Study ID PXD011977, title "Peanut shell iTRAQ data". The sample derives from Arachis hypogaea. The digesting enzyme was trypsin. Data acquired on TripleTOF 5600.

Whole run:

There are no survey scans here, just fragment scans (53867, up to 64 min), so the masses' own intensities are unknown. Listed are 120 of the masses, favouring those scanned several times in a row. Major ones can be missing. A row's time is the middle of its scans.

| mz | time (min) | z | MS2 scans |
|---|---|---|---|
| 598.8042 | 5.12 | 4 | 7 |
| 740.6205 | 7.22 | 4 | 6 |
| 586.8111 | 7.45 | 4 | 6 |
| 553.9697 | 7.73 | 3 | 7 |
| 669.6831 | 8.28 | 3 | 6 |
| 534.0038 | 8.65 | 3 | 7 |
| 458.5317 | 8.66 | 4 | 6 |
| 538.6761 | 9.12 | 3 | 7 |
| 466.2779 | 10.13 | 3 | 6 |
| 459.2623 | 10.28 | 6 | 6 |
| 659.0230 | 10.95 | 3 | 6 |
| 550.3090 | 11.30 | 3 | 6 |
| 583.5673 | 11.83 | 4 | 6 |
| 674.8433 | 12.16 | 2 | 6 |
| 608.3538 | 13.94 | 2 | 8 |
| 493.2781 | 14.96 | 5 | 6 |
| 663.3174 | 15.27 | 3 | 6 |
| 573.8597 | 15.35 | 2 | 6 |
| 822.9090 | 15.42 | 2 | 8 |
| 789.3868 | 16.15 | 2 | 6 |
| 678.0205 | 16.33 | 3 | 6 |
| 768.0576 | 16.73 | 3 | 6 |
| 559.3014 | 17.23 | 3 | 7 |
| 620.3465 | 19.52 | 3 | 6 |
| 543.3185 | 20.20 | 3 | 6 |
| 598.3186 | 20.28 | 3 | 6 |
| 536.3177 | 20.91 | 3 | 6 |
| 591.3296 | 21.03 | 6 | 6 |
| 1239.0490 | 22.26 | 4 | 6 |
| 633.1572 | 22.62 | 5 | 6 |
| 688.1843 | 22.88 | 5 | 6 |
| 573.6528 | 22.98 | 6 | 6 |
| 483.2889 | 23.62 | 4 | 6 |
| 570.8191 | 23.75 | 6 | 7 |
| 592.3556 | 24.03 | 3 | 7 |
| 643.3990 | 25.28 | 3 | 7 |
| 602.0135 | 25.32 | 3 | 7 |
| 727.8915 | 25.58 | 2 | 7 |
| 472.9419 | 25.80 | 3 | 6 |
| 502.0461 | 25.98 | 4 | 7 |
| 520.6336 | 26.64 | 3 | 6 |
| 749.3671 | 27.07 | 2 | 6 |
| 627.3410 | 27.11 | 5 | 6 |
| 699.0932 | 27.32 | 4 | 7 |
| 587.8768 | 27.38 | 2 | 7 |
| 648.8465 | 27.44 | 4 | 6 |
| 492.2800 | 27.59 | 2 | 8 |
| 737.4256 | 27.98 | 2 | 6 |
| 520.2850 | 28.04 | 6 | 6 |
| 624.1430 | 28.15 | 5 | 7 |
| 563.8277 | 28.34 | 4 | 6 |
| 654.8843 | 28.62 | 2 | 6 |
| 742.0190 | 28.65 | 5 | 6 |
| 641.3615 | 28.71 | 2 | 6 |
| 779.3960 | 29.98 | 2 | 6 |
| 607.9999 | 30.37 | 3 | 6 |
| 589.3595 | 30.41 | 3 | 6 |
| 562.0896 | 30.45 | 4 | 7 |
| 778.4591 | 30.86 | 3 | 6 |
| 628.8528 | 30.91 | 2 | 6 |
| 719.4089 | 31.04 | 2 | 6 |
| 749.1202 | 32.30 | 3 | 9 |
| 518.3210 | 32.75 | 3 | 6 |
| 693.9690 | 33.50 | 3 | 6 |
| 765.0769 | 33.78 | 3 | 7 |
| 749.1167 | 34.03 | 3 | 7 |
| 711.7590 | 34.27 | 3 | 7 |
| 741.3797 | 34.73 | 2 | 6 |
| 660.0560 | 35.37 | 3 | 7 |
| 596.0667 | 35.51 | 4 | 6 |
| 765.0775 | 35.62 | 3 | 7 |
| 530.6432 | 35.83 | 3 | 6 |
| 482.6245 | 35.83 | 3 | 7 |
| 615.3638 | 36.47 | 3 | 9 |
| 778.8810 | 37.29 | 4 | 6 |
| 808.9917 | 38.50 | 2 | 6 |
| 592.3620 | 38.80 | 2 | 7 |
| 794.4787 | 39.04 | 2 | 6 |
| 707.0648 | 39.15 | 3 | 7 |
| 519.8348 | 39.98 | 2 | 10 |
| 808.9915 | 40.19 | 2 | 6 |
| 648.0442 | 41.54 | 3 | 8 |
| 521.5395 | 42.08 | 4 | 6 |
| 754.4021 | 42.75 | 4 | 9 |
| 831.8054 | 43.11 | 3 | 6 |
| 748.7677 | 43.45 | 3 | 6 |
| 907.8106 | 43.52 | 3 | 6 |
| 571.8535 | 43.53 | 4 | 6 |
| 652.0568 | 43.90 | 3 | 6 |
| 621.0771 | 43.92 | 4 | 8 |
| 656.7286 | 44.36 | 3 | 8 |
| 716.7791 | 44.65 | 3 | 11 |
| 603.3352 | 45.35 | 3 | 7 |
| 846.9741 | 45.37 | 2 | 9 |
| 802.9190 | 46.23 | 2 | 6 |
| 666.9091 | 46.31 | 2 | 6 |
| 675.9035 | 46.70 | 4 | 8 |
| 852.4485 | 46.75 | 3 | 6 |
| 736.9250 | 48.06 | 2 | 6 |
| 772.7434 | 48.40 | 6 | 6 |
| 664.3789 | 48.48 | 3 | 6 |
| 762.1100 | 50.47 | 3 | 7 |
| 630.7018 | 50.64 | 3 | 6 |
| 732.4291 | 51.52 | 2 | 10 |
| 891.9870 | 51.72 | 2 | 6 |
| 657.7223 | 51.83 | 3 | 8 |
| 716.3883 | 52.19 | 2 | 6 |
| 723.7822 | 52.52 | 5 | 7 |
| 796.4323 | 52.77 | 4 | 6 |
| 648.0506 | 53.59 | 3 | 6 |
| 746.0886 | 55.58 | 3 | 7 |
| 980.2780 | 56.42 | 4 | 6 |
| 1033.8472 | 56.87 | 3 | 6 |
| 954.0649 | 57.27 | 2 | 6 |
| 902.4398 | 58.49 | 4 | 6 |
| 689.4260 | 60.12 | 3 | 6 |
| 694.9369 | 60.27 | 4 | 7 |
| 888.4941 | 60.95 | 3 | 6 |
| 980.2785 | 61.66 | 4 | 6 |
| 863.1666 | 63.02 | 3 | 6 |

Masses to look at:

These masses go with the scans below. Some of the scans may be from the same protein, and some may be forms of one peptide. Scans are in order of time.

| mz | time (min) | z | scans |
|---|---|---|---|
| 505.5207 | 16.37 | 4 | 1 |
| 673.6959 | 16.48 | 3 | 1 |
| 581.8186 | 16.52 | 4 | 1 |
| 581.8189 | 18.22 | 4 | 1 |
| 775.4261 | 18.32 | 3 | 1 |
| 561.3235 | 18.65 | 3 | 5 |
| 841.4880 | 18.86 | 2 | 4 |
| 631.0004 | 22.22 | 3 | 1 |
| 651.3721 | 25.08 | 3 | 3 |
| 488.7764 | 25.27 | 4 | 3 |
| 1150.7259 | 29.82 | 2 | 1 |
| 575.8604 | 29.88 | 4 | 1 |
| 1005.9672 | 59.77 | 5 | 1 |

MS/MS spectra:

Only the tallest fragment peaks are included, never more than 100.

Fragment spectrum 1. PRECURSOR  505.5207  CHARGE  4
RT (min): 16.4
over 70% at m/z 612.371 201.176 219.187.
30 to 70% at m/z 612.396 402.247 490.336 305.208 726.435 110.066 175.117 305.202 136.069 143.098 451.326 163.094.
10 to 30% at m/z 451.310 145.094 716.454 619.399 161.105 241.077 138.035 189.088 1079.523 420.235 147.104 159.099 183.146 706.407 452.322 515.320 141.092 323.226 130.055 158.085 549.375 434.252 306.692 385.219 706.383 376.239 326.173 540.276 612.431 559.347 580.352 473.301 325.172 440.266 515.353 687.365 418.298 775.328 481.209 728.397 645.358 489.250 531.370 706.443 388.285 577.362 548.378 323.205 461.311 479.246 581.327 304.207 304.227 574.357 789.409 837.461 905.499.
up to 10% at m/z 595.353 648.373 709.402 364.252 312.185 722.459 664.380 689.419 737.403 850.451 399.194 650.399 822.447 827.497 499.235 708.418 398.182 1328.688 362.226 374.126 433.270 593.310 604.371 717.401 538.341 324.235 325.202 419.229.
Fragment assignments: 175.117 -> y1 +R; 402.247 -> y3 +NL; 515.320 -> y4 +I; 612.371 -> y5 +P; 306.692 -> y5++; 726.435 -> y6 +N; 490.336 -> b2 +K[iTRAQ8plex]G; 577.362 -> b3 +S; 706.407 -> b4 +E; 1079.523 -> b7 +EED; 385.219 -> y3-NH3; 595.353 -> y5-NH3; 709.402 -> y6-NH3; 473.301 -> b2-NH3; 559.347 -> b3-H2O; 549.375 -> a3
ID: K[iTRAQ8plex]GSEEEDITNPINLR (confidence 95%)

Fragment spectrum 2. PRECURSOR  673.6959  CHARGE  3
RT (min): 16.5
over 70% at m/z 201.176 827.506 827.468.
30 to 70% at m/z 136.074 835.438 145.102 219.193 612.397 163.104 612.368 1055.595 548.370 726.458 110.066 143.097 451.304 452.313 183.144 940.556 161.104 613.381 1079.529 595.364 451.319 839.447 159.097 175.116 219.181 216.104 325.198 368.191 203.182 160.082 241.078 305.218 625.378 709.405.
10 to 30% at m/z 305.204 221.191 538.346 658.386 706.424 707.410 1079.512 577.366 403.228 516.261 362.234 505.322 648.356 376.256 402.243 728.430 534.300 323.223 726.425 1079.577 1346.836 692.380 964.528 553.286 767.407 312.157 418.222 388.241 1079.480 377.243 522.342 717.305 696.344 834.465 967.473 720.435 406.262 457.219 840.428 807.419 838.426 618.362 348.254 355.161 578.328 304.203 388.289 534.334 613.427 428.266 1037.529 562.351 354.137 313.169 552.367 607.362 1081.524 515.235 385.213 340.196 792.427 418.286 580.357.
Same neutral mass as scan 1, in a different charge state and at about the same time. Shared peaks include scan 1's b3, b7, y1, y3 and y6.
Fragment assignments: 175.116 -> y1 +R; 402.243 -> y3 +NL; 726.425 -> y6 +NPI; 827.468 -> y7 +T; 940.556 -> y8 +I; 1055.595 -> y9 +D; 577.366 -> b3 +K[iTRAQ8plex]GS; 835.438 -> b5 +EE; 418.222 -> b5++; 1079.512 -> b7 +ED; 385.213 -> y3-NH3; 595.364 -> y5-NH3; 709.405 -> y6-NH3
ID: K[iTRAQ8plex]GSEEEDITNPINLR (confidence 90%)

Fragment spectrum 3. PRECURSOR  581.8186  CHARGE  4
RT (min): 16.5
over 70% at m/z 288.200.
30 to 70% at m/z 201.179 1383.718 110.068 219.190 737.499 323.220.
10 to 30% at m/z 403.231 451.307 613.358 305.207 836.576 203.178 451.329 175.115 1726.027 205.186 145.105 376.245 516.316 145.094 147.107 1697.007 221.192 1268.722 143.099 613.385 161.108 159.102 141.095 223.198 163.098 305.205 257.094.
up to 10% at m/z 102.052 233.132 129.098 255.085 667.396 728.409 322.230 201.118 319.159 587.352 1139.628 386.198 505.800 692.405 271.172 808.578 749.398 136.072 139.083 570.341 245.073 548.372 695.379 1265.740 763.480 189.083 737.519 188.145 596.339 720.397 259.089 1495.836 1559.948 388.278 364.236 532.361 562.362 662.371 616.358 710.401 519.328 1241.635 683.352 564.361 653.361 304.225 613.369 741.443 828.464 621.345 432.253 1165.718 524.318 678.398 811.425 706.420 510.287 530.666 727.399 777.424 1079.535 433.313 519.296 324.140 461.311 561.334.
Fragment assignments: 288.200 -> y2 +LR; 403.231 -> y3 +N[Deamidated]; 516.316 -> y4 +I; 613.369 -> y5 +P; 727.399 -> y6 +N; 828.464 -> y7 +T; 737.519 -> b1 +[iTRAQ8plex]-K[iTRAQ8plex]; 505.800 -> b4++ +GSE; 1383.718 -> b7 +EED; 271.172 -> y2-NH3; 386.198 -> y3-NH3; 596.339 -> y5-NH3; 811.425 -> y7-NH3; 561.334 -> b5-H2O++; 683.352 -> b7-H2O++
ID: [iTRAQ8plex]-K[iTRAQ8plex]GSEEEDITNPIN[Deamidated]LR (confidence 99%)

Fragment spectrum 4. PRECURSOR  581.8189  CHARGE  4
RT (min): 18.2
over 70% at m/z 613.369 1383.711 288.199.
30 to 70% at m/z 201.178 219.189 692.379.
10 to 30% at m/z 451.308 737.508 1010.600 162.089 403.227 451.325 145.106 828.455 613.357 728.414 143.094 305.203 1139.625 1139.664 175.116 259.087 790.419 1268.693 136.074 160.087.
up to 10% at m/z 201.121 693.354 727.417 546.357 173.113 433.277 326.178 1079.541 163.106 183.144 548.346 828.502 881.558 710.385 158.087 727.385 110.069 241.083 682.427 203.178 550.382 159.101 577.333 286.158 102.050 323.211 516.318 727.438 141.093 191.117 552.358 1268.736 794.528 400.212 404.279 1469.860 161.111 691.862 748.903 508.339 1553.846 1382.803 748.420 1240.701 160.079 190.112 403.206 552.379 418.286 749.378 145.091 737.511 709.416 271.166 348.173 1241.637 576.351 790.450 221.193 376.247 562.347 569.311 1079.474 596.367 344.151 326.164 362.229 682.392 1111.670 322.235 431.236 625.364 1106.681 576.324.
The same precursor as scan 3, but 2 min later. Shared peaks include that scan's b1, b7, y2, y3, y4, y5 and y7.
Fragment assignments: 175.116 -> y1 +R; 288.199 -> y2 +L; 403.227 -> y3 +N[Deamidated]; 516.318 -> y4 +I; 613.369 -> y5 +P; 727.417 -> y6 +N; 828.455 -> y7 +T; 737.511 -> b1 +[iTRAQ8plex]-K[iTRAQ8plex]; 794.528 -> b2 +G; 881.558 -> b3 +S; 1010.600 -> b4 +E; 1139.664 -> b5 +E; 1268.693 -> b6 +E; 1383.711 -> b7 +D; 748.903 -> b8++ +I; 710.385 -> y6-NH3; 790.419 -> b9-H2O++; 1240.701 -> a6
ID: [iTRAQ8plex]-K[iTRAQ8plex]GSEEEDITNPIN[Deamidated]LR (confidence 99%)

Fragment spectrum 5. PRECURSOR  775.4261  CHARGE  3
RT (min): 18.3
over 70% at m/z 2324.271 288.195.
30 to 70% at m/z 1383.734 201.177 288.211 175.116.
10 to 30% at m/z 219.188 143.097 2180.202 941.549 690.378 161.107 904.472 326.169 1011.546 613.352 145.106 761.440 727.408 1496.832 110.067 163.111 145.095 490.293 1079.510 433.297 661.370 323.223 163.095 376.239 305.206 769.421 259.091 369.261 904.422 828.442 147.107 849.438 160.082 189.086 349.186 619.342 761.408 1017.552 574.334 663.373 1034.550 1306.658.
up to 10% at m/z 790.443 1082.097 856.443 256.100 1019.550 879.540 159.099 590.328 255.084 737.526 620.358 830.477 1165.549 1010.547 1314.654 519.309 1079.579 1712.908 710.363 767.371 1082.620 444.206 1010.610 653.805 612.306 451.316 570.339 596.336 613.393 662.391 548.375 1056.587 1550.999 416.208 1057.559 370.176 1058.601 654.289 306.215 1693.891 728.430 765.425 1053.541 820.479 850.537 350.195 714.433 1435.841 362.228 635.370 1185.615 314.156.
Same neutral mass as scan 4, in a different charge state and at about the same time. Shared peaks include that scan's b1, b4, b7, y1, y6 and y7.
Fragment assignments: 175.116 -> y1 +R; 727.408 -> y6; 828.442 -> y7 +T; 941.549 -> y8 +I; 1056.587 -> y9 +D; 1185.615 -> y10 +E; 1314.654 -> y11 +E; 737.526 -> b1 +[iTRAQ8plex]-K[iTRAQ8plex]; 369.261 -> b1++; 1010.610 -> b4 +GSE; 570.339 -> b5++ +E; 1383.734 -> b7 +ED; 1496.832 -> b8 +I; 856.443 -> b10++ +TN; 596.336 -> y5-NH3; 1693.891 -> b10-H2O; 769.421 -> parent-H2O+++; 2324.271 -> parent
ID: [iTRAQ8plex]-K[iTRAQ8plex]GSEEEDITNPIN[Deamidated]LR (confidence 55%); or [iTRAQ8plex]-K[iTRAQ8plex]GSEEEDITN[Deamidated]PINLR (confidence 15%)

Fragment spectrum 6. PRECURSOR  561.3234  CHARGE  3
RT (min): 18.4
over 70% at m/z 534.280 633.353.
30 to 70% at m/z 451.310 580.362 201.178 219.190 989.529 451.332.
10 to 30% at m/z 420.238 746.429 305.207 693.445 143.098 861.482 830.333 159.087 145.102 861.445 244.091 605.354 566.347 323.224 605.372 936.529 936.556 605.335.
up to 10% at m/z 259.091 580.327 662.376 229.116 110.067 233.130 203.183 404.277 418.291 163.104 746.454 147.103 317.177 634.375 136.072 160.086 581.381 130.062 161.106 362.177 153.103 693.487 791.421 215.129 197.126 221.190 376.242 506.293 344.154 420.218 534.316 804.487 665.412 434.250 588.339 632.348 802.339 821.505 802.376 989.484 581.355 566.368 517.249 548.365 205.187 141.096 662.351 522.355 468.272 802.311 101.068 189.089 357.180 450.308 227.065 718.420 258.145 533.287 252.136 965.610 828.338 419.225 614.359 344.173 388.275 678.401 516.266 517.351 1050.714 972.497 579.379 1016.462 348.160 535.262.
Fragment assignments: 451.310 -> y1 +K[iTRAQ8plex]; 580.362 -> y2 +E; 693.445 -> y3 +I; 821.505 -> y4 +Q; 936.529 -> y5 +D; 420.238 -> b1 +[iTRAQ8plex]-D; 534.280 -> b2 +N; 633.353 -> b3 +V; 746.429 -> b4 +I; 861.445 -> b5 +D; 989.529 -> b6 +Q; 804.487 -> y4-NH3; 516.266 -> b2-H2O; 517.249 -> b2-NH3; 972.497 -> b6-NH3; 506.293 -> a2; 605.354 -> a3; 229.116 -> internal-ID; 244.091 -> internal-DQ
ID: [iTRAQ8plex]-DNVIDQIEK[iTRAQ8plex] (confidence 99%)

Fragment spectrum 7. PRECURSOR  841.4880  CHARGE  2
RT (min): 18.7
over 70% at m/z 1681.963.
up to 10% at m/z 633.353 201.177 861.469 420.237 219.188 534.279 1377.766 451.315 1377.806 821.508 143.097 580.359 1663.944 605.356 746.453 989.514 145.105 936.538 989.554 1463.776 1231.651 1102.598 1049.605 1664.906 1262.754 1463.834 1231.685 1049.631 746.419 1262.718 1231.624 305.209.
Same neutral mass as scan 6, at another charge and at about the same time. The peaks in common include that scan's b2, b3, b4, b6, y1, y2, y4 and y5.
Fragment assignments: 451.315 -> y1 +K[iTRAQ8plex]; 580.359 -> y2 +E; 821.508 -> y4 +QI; 936.538 -> y5 +D; 1049.605 -> y6 +I; 1262.718 -> y8 +NV; 420.237 -> b1 +[iTRAQ8plex]-D; 534.279 -> b2 +N; 633.353 -> b3 +V; 746.419 -> b4 +I; 861.469 -> b5 +D; 989.514 -> b6 +Q; 1102.598 -> b7 +I; 1231.651 -> b8 +E; 605.356 -> a3; 305.209 -> cleaved tag
ID: [iTRAQ8plex]-DNVIDQIEK[iTRAQ8plex] (confidence 99%)

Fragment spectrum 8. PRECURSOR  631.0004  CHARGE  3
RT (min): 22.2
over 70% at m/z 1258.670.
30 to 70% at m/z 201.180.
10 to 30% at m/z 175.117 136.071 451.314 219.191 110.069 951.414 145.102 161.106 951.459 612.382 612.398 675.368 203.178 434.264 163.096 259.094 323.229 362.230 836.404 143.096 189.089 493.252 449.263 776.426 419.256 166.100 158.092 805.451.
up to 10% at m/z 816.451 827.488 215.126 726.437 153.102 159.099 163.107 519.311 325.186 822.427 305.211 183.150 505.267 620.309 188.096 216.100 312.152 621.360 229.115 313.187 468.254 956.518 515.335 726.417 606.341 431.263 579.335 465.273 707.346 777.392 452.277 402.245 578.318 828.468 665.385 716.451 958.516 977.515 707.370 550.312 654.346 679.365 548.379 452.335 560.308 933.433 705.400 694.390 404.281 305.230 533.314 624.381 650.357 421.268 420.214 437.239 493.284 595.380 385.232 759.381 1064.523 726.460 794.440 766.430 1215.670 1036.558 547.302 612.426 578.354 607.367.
Against scan 1, the neutral mass is about 128.07 Da lighter. The peaks in common include that scan's y1, y3 and y5. Shifted by that mass: that scan's b4 to 578.318 (b3 here).
Fragment assignments: 175.117 -> y1 +R; 402.245 -> y3 +NL; 515.335 -> y4 +I; 612.382 -> y5 +P; 726.417 -> y6 +N; 827.488 -> y7 +T; 362.230 -> b1 +[iTRAQ8plex]-G; 449.263 -> b2 +S; 578.318 -> b3 +E; 707.346 -> b4 +E; 836.404 -> b5 +E; 951.414 -> b6 +D; 1064.523 -> b7 +I; 158.092 -> y1-NH3; 431.263 -> b2-H2O; 560.308 -> b3-H2O; 421.268 -> a2; 550.312 -> a3; 305.211 -> cleaved tag
ID: [iTRAQ8plex]-GSEEEDITNPINLR (confidence 99%)

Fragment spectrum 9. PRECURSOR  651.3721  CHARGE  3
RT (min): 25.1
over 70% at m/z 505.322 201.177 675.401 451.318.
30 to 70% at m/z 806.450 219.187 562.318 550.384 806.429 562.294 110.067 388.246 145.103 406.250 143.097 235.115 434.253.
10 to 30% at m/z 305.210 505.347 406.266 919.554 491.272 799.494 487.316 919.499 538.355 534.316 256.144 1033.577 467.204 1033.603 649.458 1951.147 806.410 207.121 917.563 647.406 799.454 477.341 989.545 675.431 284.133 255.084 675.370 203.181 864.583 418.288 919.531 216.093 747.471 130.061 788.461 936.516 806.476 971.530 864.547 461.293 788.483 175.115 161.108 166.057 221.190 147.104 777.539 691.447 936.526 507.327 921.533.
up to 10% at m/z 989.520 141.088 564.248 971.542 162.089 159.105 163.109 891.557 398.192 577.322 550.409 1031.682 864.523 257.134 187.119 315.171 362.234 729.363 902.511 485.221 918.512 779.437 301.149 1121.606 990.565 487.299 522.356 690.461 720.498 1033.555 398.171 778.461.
Fragment assignments: 451.318 -> y1 +K[iTRAQ8plex]; 538.355 -> y2 +S; 799.454 -> y4 +FN; 936.516 -> y5 +H; 1033.577 -> y6 +P; 434.253 -> b1 +[iTRAQ8plex]-E; 491.272 -> b2 +G; 562.318 -> b3 +A; 675.401 -> b4 +L; 806.429 -> b5 +M; 919.531 -> b6 +L; 577.322 -> b8++ +PH; 918.512 -> y5-H2O; 919.499 -> y5-NH3; 406.266 -> a1; 534.316 -> a3; 647.406 -> a4
ID: [iTRAQ8plex]-EGALMLPHFNSK[iTRAQ8plex] (confidence 99%)

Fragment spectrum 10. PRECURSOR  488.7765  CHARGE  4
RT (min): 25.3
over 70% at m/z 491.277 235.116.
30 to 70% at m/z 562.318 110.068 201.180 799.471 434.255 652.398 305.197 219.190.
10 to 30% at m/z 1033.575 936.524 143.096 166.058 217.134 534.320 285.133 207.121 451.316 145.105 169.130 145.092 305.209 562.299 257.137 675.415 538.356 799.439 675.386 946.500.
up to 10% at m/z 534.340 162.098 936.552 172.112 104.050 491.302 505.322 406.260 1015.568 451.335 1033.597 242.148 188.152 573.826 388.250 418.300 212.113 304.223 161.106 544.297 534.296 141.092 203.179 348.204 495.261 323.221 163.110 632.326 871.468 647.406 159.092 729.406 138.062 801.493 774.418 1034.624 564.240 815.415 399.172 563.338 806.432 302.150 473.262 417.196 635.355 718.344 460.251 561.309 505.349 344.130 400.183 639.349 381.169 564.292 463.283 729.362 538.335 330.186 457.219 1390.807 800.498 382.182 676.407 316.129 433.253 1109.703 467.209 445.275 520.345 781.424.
The same neutral mass as scan 9, at another charge and at about the same time. Shared peaks include that scan's b3, b4, b5, y1, y2, y4, y5 and y6.
Fragment assignments: 451.316 -> y1 +K[iTRAQ8plex]; 538.356 -> y2 +S; 652.398 -> y3 +N; 799.471 -> y4 +F; 936.524 -> y5 +H; 1033.575 -> y6 +P; 573.826 -> y7++ +L; 639.349 -> y8++ +M; 1390.807 -> y9 +L; 434.255 -> b1 +[iTRAQ8plex]-E; 491.277 -> b2 +G; 562.318 -> b3 +A; 675.386 -> b4 +L; 806.432 -> b5 +M; 520.345 -> y2-H2O; 635.355 -> y3-NH3; 460.251 -> y5-NH3++; 1015.568 -> y6-H2O; 473.262 -> b2-H2O; 544.297 -> b3-H2O; 406.260 -> a1; 463.283 -> a2; 534.320 -> a3; 647.406 -> a4; 348.204 -> internal-LPH
ID: [iTRAQ8plex]-EGALMLPHFNSK[iTRAQ8plex] (confidence 99%)

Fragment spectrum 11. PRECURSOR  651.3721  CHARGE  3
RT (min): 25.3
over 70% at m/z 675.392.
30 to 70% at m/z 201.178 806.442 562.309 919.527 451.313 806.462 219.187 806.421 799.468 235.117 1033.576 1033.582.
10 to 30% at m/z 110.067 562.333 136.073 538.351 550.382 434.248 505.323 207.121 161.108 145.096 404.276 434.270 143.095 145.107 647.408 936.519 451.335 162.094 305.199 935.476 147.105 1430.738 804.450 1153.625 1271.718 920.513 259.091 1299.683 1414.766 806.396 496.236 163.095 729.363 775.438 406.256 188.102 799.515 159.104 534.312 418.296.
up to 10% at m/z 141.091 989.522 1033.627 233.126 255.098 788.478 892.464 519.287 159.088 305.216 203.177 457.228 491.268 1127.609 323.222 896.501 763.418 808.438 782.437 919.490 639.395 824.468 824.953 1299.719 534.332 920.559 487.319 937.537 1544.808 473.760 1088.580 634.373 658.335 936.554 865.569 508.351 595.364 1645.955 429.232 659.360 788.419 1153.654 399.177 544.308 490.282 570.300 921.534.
The same precursor as scan 9 and at about the same time. The peaks in common include that scan's b4, b5, b6, y1, y2, y4, y5 and y6.
Fragment assignments: 451.313 -> y1 +K[iTRAQ8plex]; 538.351 -> y2 +S; 799.468 -> y4 +FN; 936.519 -> y5 +H; 1033.576 -> y6 +P; 434.248 -> b1 +[iTRAQ8plex]-E; 491.268 -> b2 +G; 562.309 -> b3 +A; 675.392 -> b4 +L; 806.442 -> b5 +M; 919.527 -> b6 +L; 1153.625 -> b8 +PH; 1414.766 -> b10 +FN; 634.373 -> y3-H2O; 782.437 -> y4-NH3; 919.490 -> y5-NH3; 544.308 -> b3-H2O; 788.419 -> b5-H2O; 406.256 -> a1; 534.312 -> a3; 399.177 -> internal-HFN
ID: [iTRAQ8plex]-EGALMLPHFNSK[iTRAQ8plex] (confidence 99%)

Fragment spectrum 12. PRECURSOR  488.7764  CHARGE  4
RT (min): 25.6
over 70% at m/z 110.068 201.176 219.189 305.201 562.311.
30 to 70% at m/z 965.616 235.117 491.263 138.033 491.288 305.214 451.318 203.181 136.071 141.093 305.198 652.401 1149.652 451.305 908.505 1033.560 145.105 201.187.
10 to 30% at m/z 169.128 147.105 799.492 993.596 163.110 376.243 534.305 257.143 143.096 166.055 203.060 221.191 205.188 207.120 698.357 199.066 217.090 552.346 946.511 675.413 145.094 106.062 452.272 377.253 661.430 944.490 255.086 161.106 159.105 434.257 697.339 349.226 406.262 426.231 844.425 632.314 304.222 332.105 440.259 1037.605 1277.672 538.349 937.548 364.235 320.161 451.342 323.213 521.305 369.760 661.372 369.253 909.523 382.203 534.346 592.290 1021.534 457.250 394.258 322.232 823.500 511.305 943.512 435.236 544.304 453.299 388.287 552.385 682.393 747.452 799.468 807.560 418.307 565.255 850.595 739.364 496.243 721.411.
The same precursor as scan 10 and at about the same time. Recurring here: scan 10's b1, b3, y1, y2, y3, y4 and y6.
Fragment assignments: 451.318 -> y1 +K[iTRAQ8plex]; 538.349 -> y2 +S; 652.401 -> y3 +N; 799.468 -> y4 +F; 1033.560 -> y6 +PH; 1277.672 -> y8 +ML; 434.257 -> b1 +[iTRAQ8plex]-E; 562.311 -> b3 +GA; 544.304 -> b3-H2O; 406.262 -> a1; 305.214 -> cleaved tag
ID: [iTRAQ8plex]-EGALMLPHFNSK[iTRAQ8plex] (confidence 90%)

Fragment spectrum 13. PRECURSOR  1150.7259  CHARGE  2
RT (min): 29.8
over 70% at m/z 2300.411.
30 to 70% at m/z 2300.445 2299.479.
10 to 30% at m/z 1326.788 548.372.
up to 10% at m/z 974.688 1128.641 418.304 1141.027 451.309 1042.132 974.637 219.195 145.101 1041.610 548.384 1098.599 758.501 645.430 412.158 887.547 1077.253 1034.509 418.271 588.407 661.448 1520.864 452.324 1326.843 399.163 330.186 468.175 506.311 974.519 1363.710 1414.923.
Fragment assignments: 548.372 -> y2 +PK[iTRAQ8plex]; 661.448 -> y3 +L; 974.637 -> y6 +TLV; 418.304 -> b1 +[iTRAQ8plex]-I; 645.430 -> b3 +VQ; 758.501 -> b4 +I; 887.547 -> b5 +E
ID: [iTRAQ8plex]-IVQIEARPNTLVLPK[iTRAQ8plex] via the M+1 peak (confidence 75%); or [iTRAQ8plex]-IVQIEARPN[Deamidated]TLVLPK[iTRAQ8plex] (confidence 15%)

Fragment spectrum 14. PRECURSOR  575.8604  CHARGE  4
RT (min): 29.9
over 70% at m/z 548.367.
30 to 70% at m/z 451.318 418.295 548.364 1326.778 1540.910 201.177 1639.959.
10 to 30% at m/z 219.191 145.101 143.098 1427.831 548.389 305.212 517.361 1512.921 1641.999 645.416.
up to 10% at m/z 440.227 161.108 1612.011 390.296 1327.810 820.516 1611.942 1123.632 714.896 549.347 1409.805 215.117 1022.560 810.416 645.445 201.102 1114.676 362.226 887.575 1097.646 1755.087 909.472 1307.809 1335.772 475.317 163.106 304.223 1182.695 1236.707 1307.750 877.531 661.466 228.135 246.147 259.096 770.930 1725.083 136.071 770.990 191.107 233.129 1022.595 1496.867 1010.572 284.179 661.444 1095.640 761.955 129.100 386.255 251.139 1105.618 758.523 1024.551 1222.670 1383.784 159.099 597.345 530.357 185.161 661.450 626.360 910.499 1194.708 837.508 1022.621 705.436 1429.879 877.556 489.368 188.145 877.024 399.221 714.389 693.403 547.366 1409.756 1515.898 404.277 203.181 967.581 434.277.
Fragment assignments: 451.318 -> y1 +K[iTRAQ8plex]; 548.367 -> y2 +P; 661.450 -> y3 +L; 418.295 -> b1 +[iTRAQ8plex]-I; 517.361 -> b2 +V; 645.416 -> b3 +Q; 758.523 -> b4 +I; 1114.676 -> b7 +EAR; 1326.778 -> b9 +PN[Deamidated]; 1427.831 -> b10 +T; 1540.910 -> b11 +L; 1639.959 -> b12 +V; 877.024 -> b13++ +L; 530.357 -> y2-H2O; 1097.646 -> b7-NH3; 1194.708 -> b8-NH3; 1409.805 -> b10-H2O; 761.955 -> b11-H2O++; 390.296 -> a1; 489.368 -> a2; 305.212 -> cleaved tag; 877.531 -> b13++ M+1
ID: [iTRAQ8plex]-IVQIEARPN[Deamidated]TLVLPK[iTRAQ8plex] (confidence 95%)

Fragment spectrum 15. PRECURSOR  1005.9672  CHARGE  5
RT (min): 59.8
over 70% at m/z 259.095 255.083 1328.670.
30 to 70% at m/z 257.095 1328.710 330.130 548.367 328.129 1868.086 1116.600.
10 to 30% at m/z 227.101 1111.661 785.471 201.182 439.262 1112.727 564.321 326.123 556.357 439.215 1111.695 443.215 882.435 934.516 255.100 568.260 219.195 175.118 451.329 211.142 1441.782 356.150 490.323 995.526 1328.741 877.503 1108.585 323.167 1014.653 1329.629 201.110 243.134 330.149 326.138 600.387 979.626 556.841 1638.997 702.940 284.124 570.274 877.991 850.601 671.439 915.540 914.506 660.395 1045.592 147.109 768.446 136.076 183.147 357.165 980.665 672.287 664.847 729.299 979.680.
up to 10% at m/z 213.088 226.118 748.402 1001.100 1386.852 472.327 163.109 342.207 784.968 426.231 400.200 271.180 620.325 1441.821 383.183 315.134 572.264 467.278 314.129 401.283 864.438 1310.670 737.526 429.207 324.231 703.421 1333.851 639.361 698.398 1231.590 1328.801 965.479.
Fragment assignments: 548.367 -> y2 +PK[iTRAQ8plex]; 1111.661 -> y7; 737.526 -> b1 +[iTRAQ8plex]-K[iTRAQ8plex]; 850.601 -> b2 +I; 979.626 -> b3 +E; 490.323 -> b3++; 1333.851 -> b7; 702.940 -> b8++ +A; 1638.997 -> b10 +YA; 877.503 -> b11++ +D; 934.516 -> b12++ +N; 1386.852 -> b8-H2O; 136.076 -> imm(Y)
ID: [iTRAQ8plex]-K[iTRAQ8plex]IEPGLSAYADNPEEAAESLIPLLDEAQDIIPPQLQPK[iTRAQ8plex] (confidence 90%)

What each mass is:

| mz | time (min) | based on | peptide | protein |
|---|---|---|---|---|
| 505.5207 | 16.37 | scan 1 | K[iTRAQ8plex]GSEEEDITNPINLR | Allergen Ara h 1, clone P17 (P43237) |
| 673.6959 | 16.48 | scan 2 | K[iTRAQ8plex]GSEEEDITNPINLR | Allergen Ara h 1, clone P17 (P43237) |
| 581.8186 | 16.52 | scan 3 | [iTRAQ8plex]-K[iTRAQ8plex]GSEEEDITNPIN[Deamidated]LR | Allergen Ara h 1, clone P17 (P43237) |
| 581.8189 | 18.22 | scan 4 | [iTRAQ8plex]-K[iTRAQ8plex]GSEEEDITNPIN[Deamidated]LR | Allergen Ara h 1, clone P17 (P43237) |
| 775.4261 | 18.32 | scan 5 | [iTRAQ8plex]-K[iTRAQ8plex]GSEEEDITNPIN[Deamidated]LR (uncertain) | Allergen Ara h 1, clone P17 (P43237), if the peptide is right |
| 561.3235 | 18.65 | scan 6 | [iTRAQ8plex]-DNVIDQIEK[iTRAQ8plex] | Allergen Ara h 1, clone P17 (P43237) |
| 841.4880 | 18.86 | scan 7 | [iTRAQ8plex]-DNVIDQIEK[iTRAQ8plex] | Allergen Ara h 1, clone P17 (P43237) |
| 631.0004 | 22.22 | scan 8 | [iTRAQ8plex]-GSEEEDITNPINLR | Allergen Ara h 1, clone P17 (P43237) |
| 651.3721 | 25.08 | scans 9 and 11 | [iTRAQ8plex]-EGALMLPHFNSK[iTRAQ8plex] | Allergen Ara h 1, clone P17 (P43237) |
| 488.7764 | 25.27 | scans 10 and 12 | [iTRAQ8plex]-EGALMLPHFNSK[iTRAQ8plex] | Allergen Ara h 1, clone P17 (P43237) |
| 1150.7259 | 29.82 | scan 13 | [iTRAQ8plex]-IVQIEARPNTLVLPK[iTRAQ8plex] via the M+1 peak (uncertain) | Allergen Ara h 1, clone P17 (P43237) |
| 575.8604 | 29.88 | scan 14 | [iTRAQ8plex]-IVQIEARPN[Deamidated]TLVLPK[iTRAQ8plex] | Allergen Ara h 1, clone P17 (P43237) |
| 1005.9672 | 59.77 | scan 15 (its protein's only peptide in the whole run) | [iTRAQ8plex]-K[iTRAQ8plex]IEPGLSAYADNPEEAAESLIPLLDEAQDIIPPQLQPK[iTRAQ8plex] | Apyrase (A0A444YRM9) (rests on one peptide) |

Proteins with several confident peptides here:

- Scans 1, 2, 3, 4, 6, 7, 8, 9, 10, 11, 12, 13 and 14: 5 peptides of Allergen Ara h 1, clone P17 (P43237). These scans cover residues 208-222, 379-393, 432-443 and 543-551 of its 614 residues. Scan 5 may belong here too.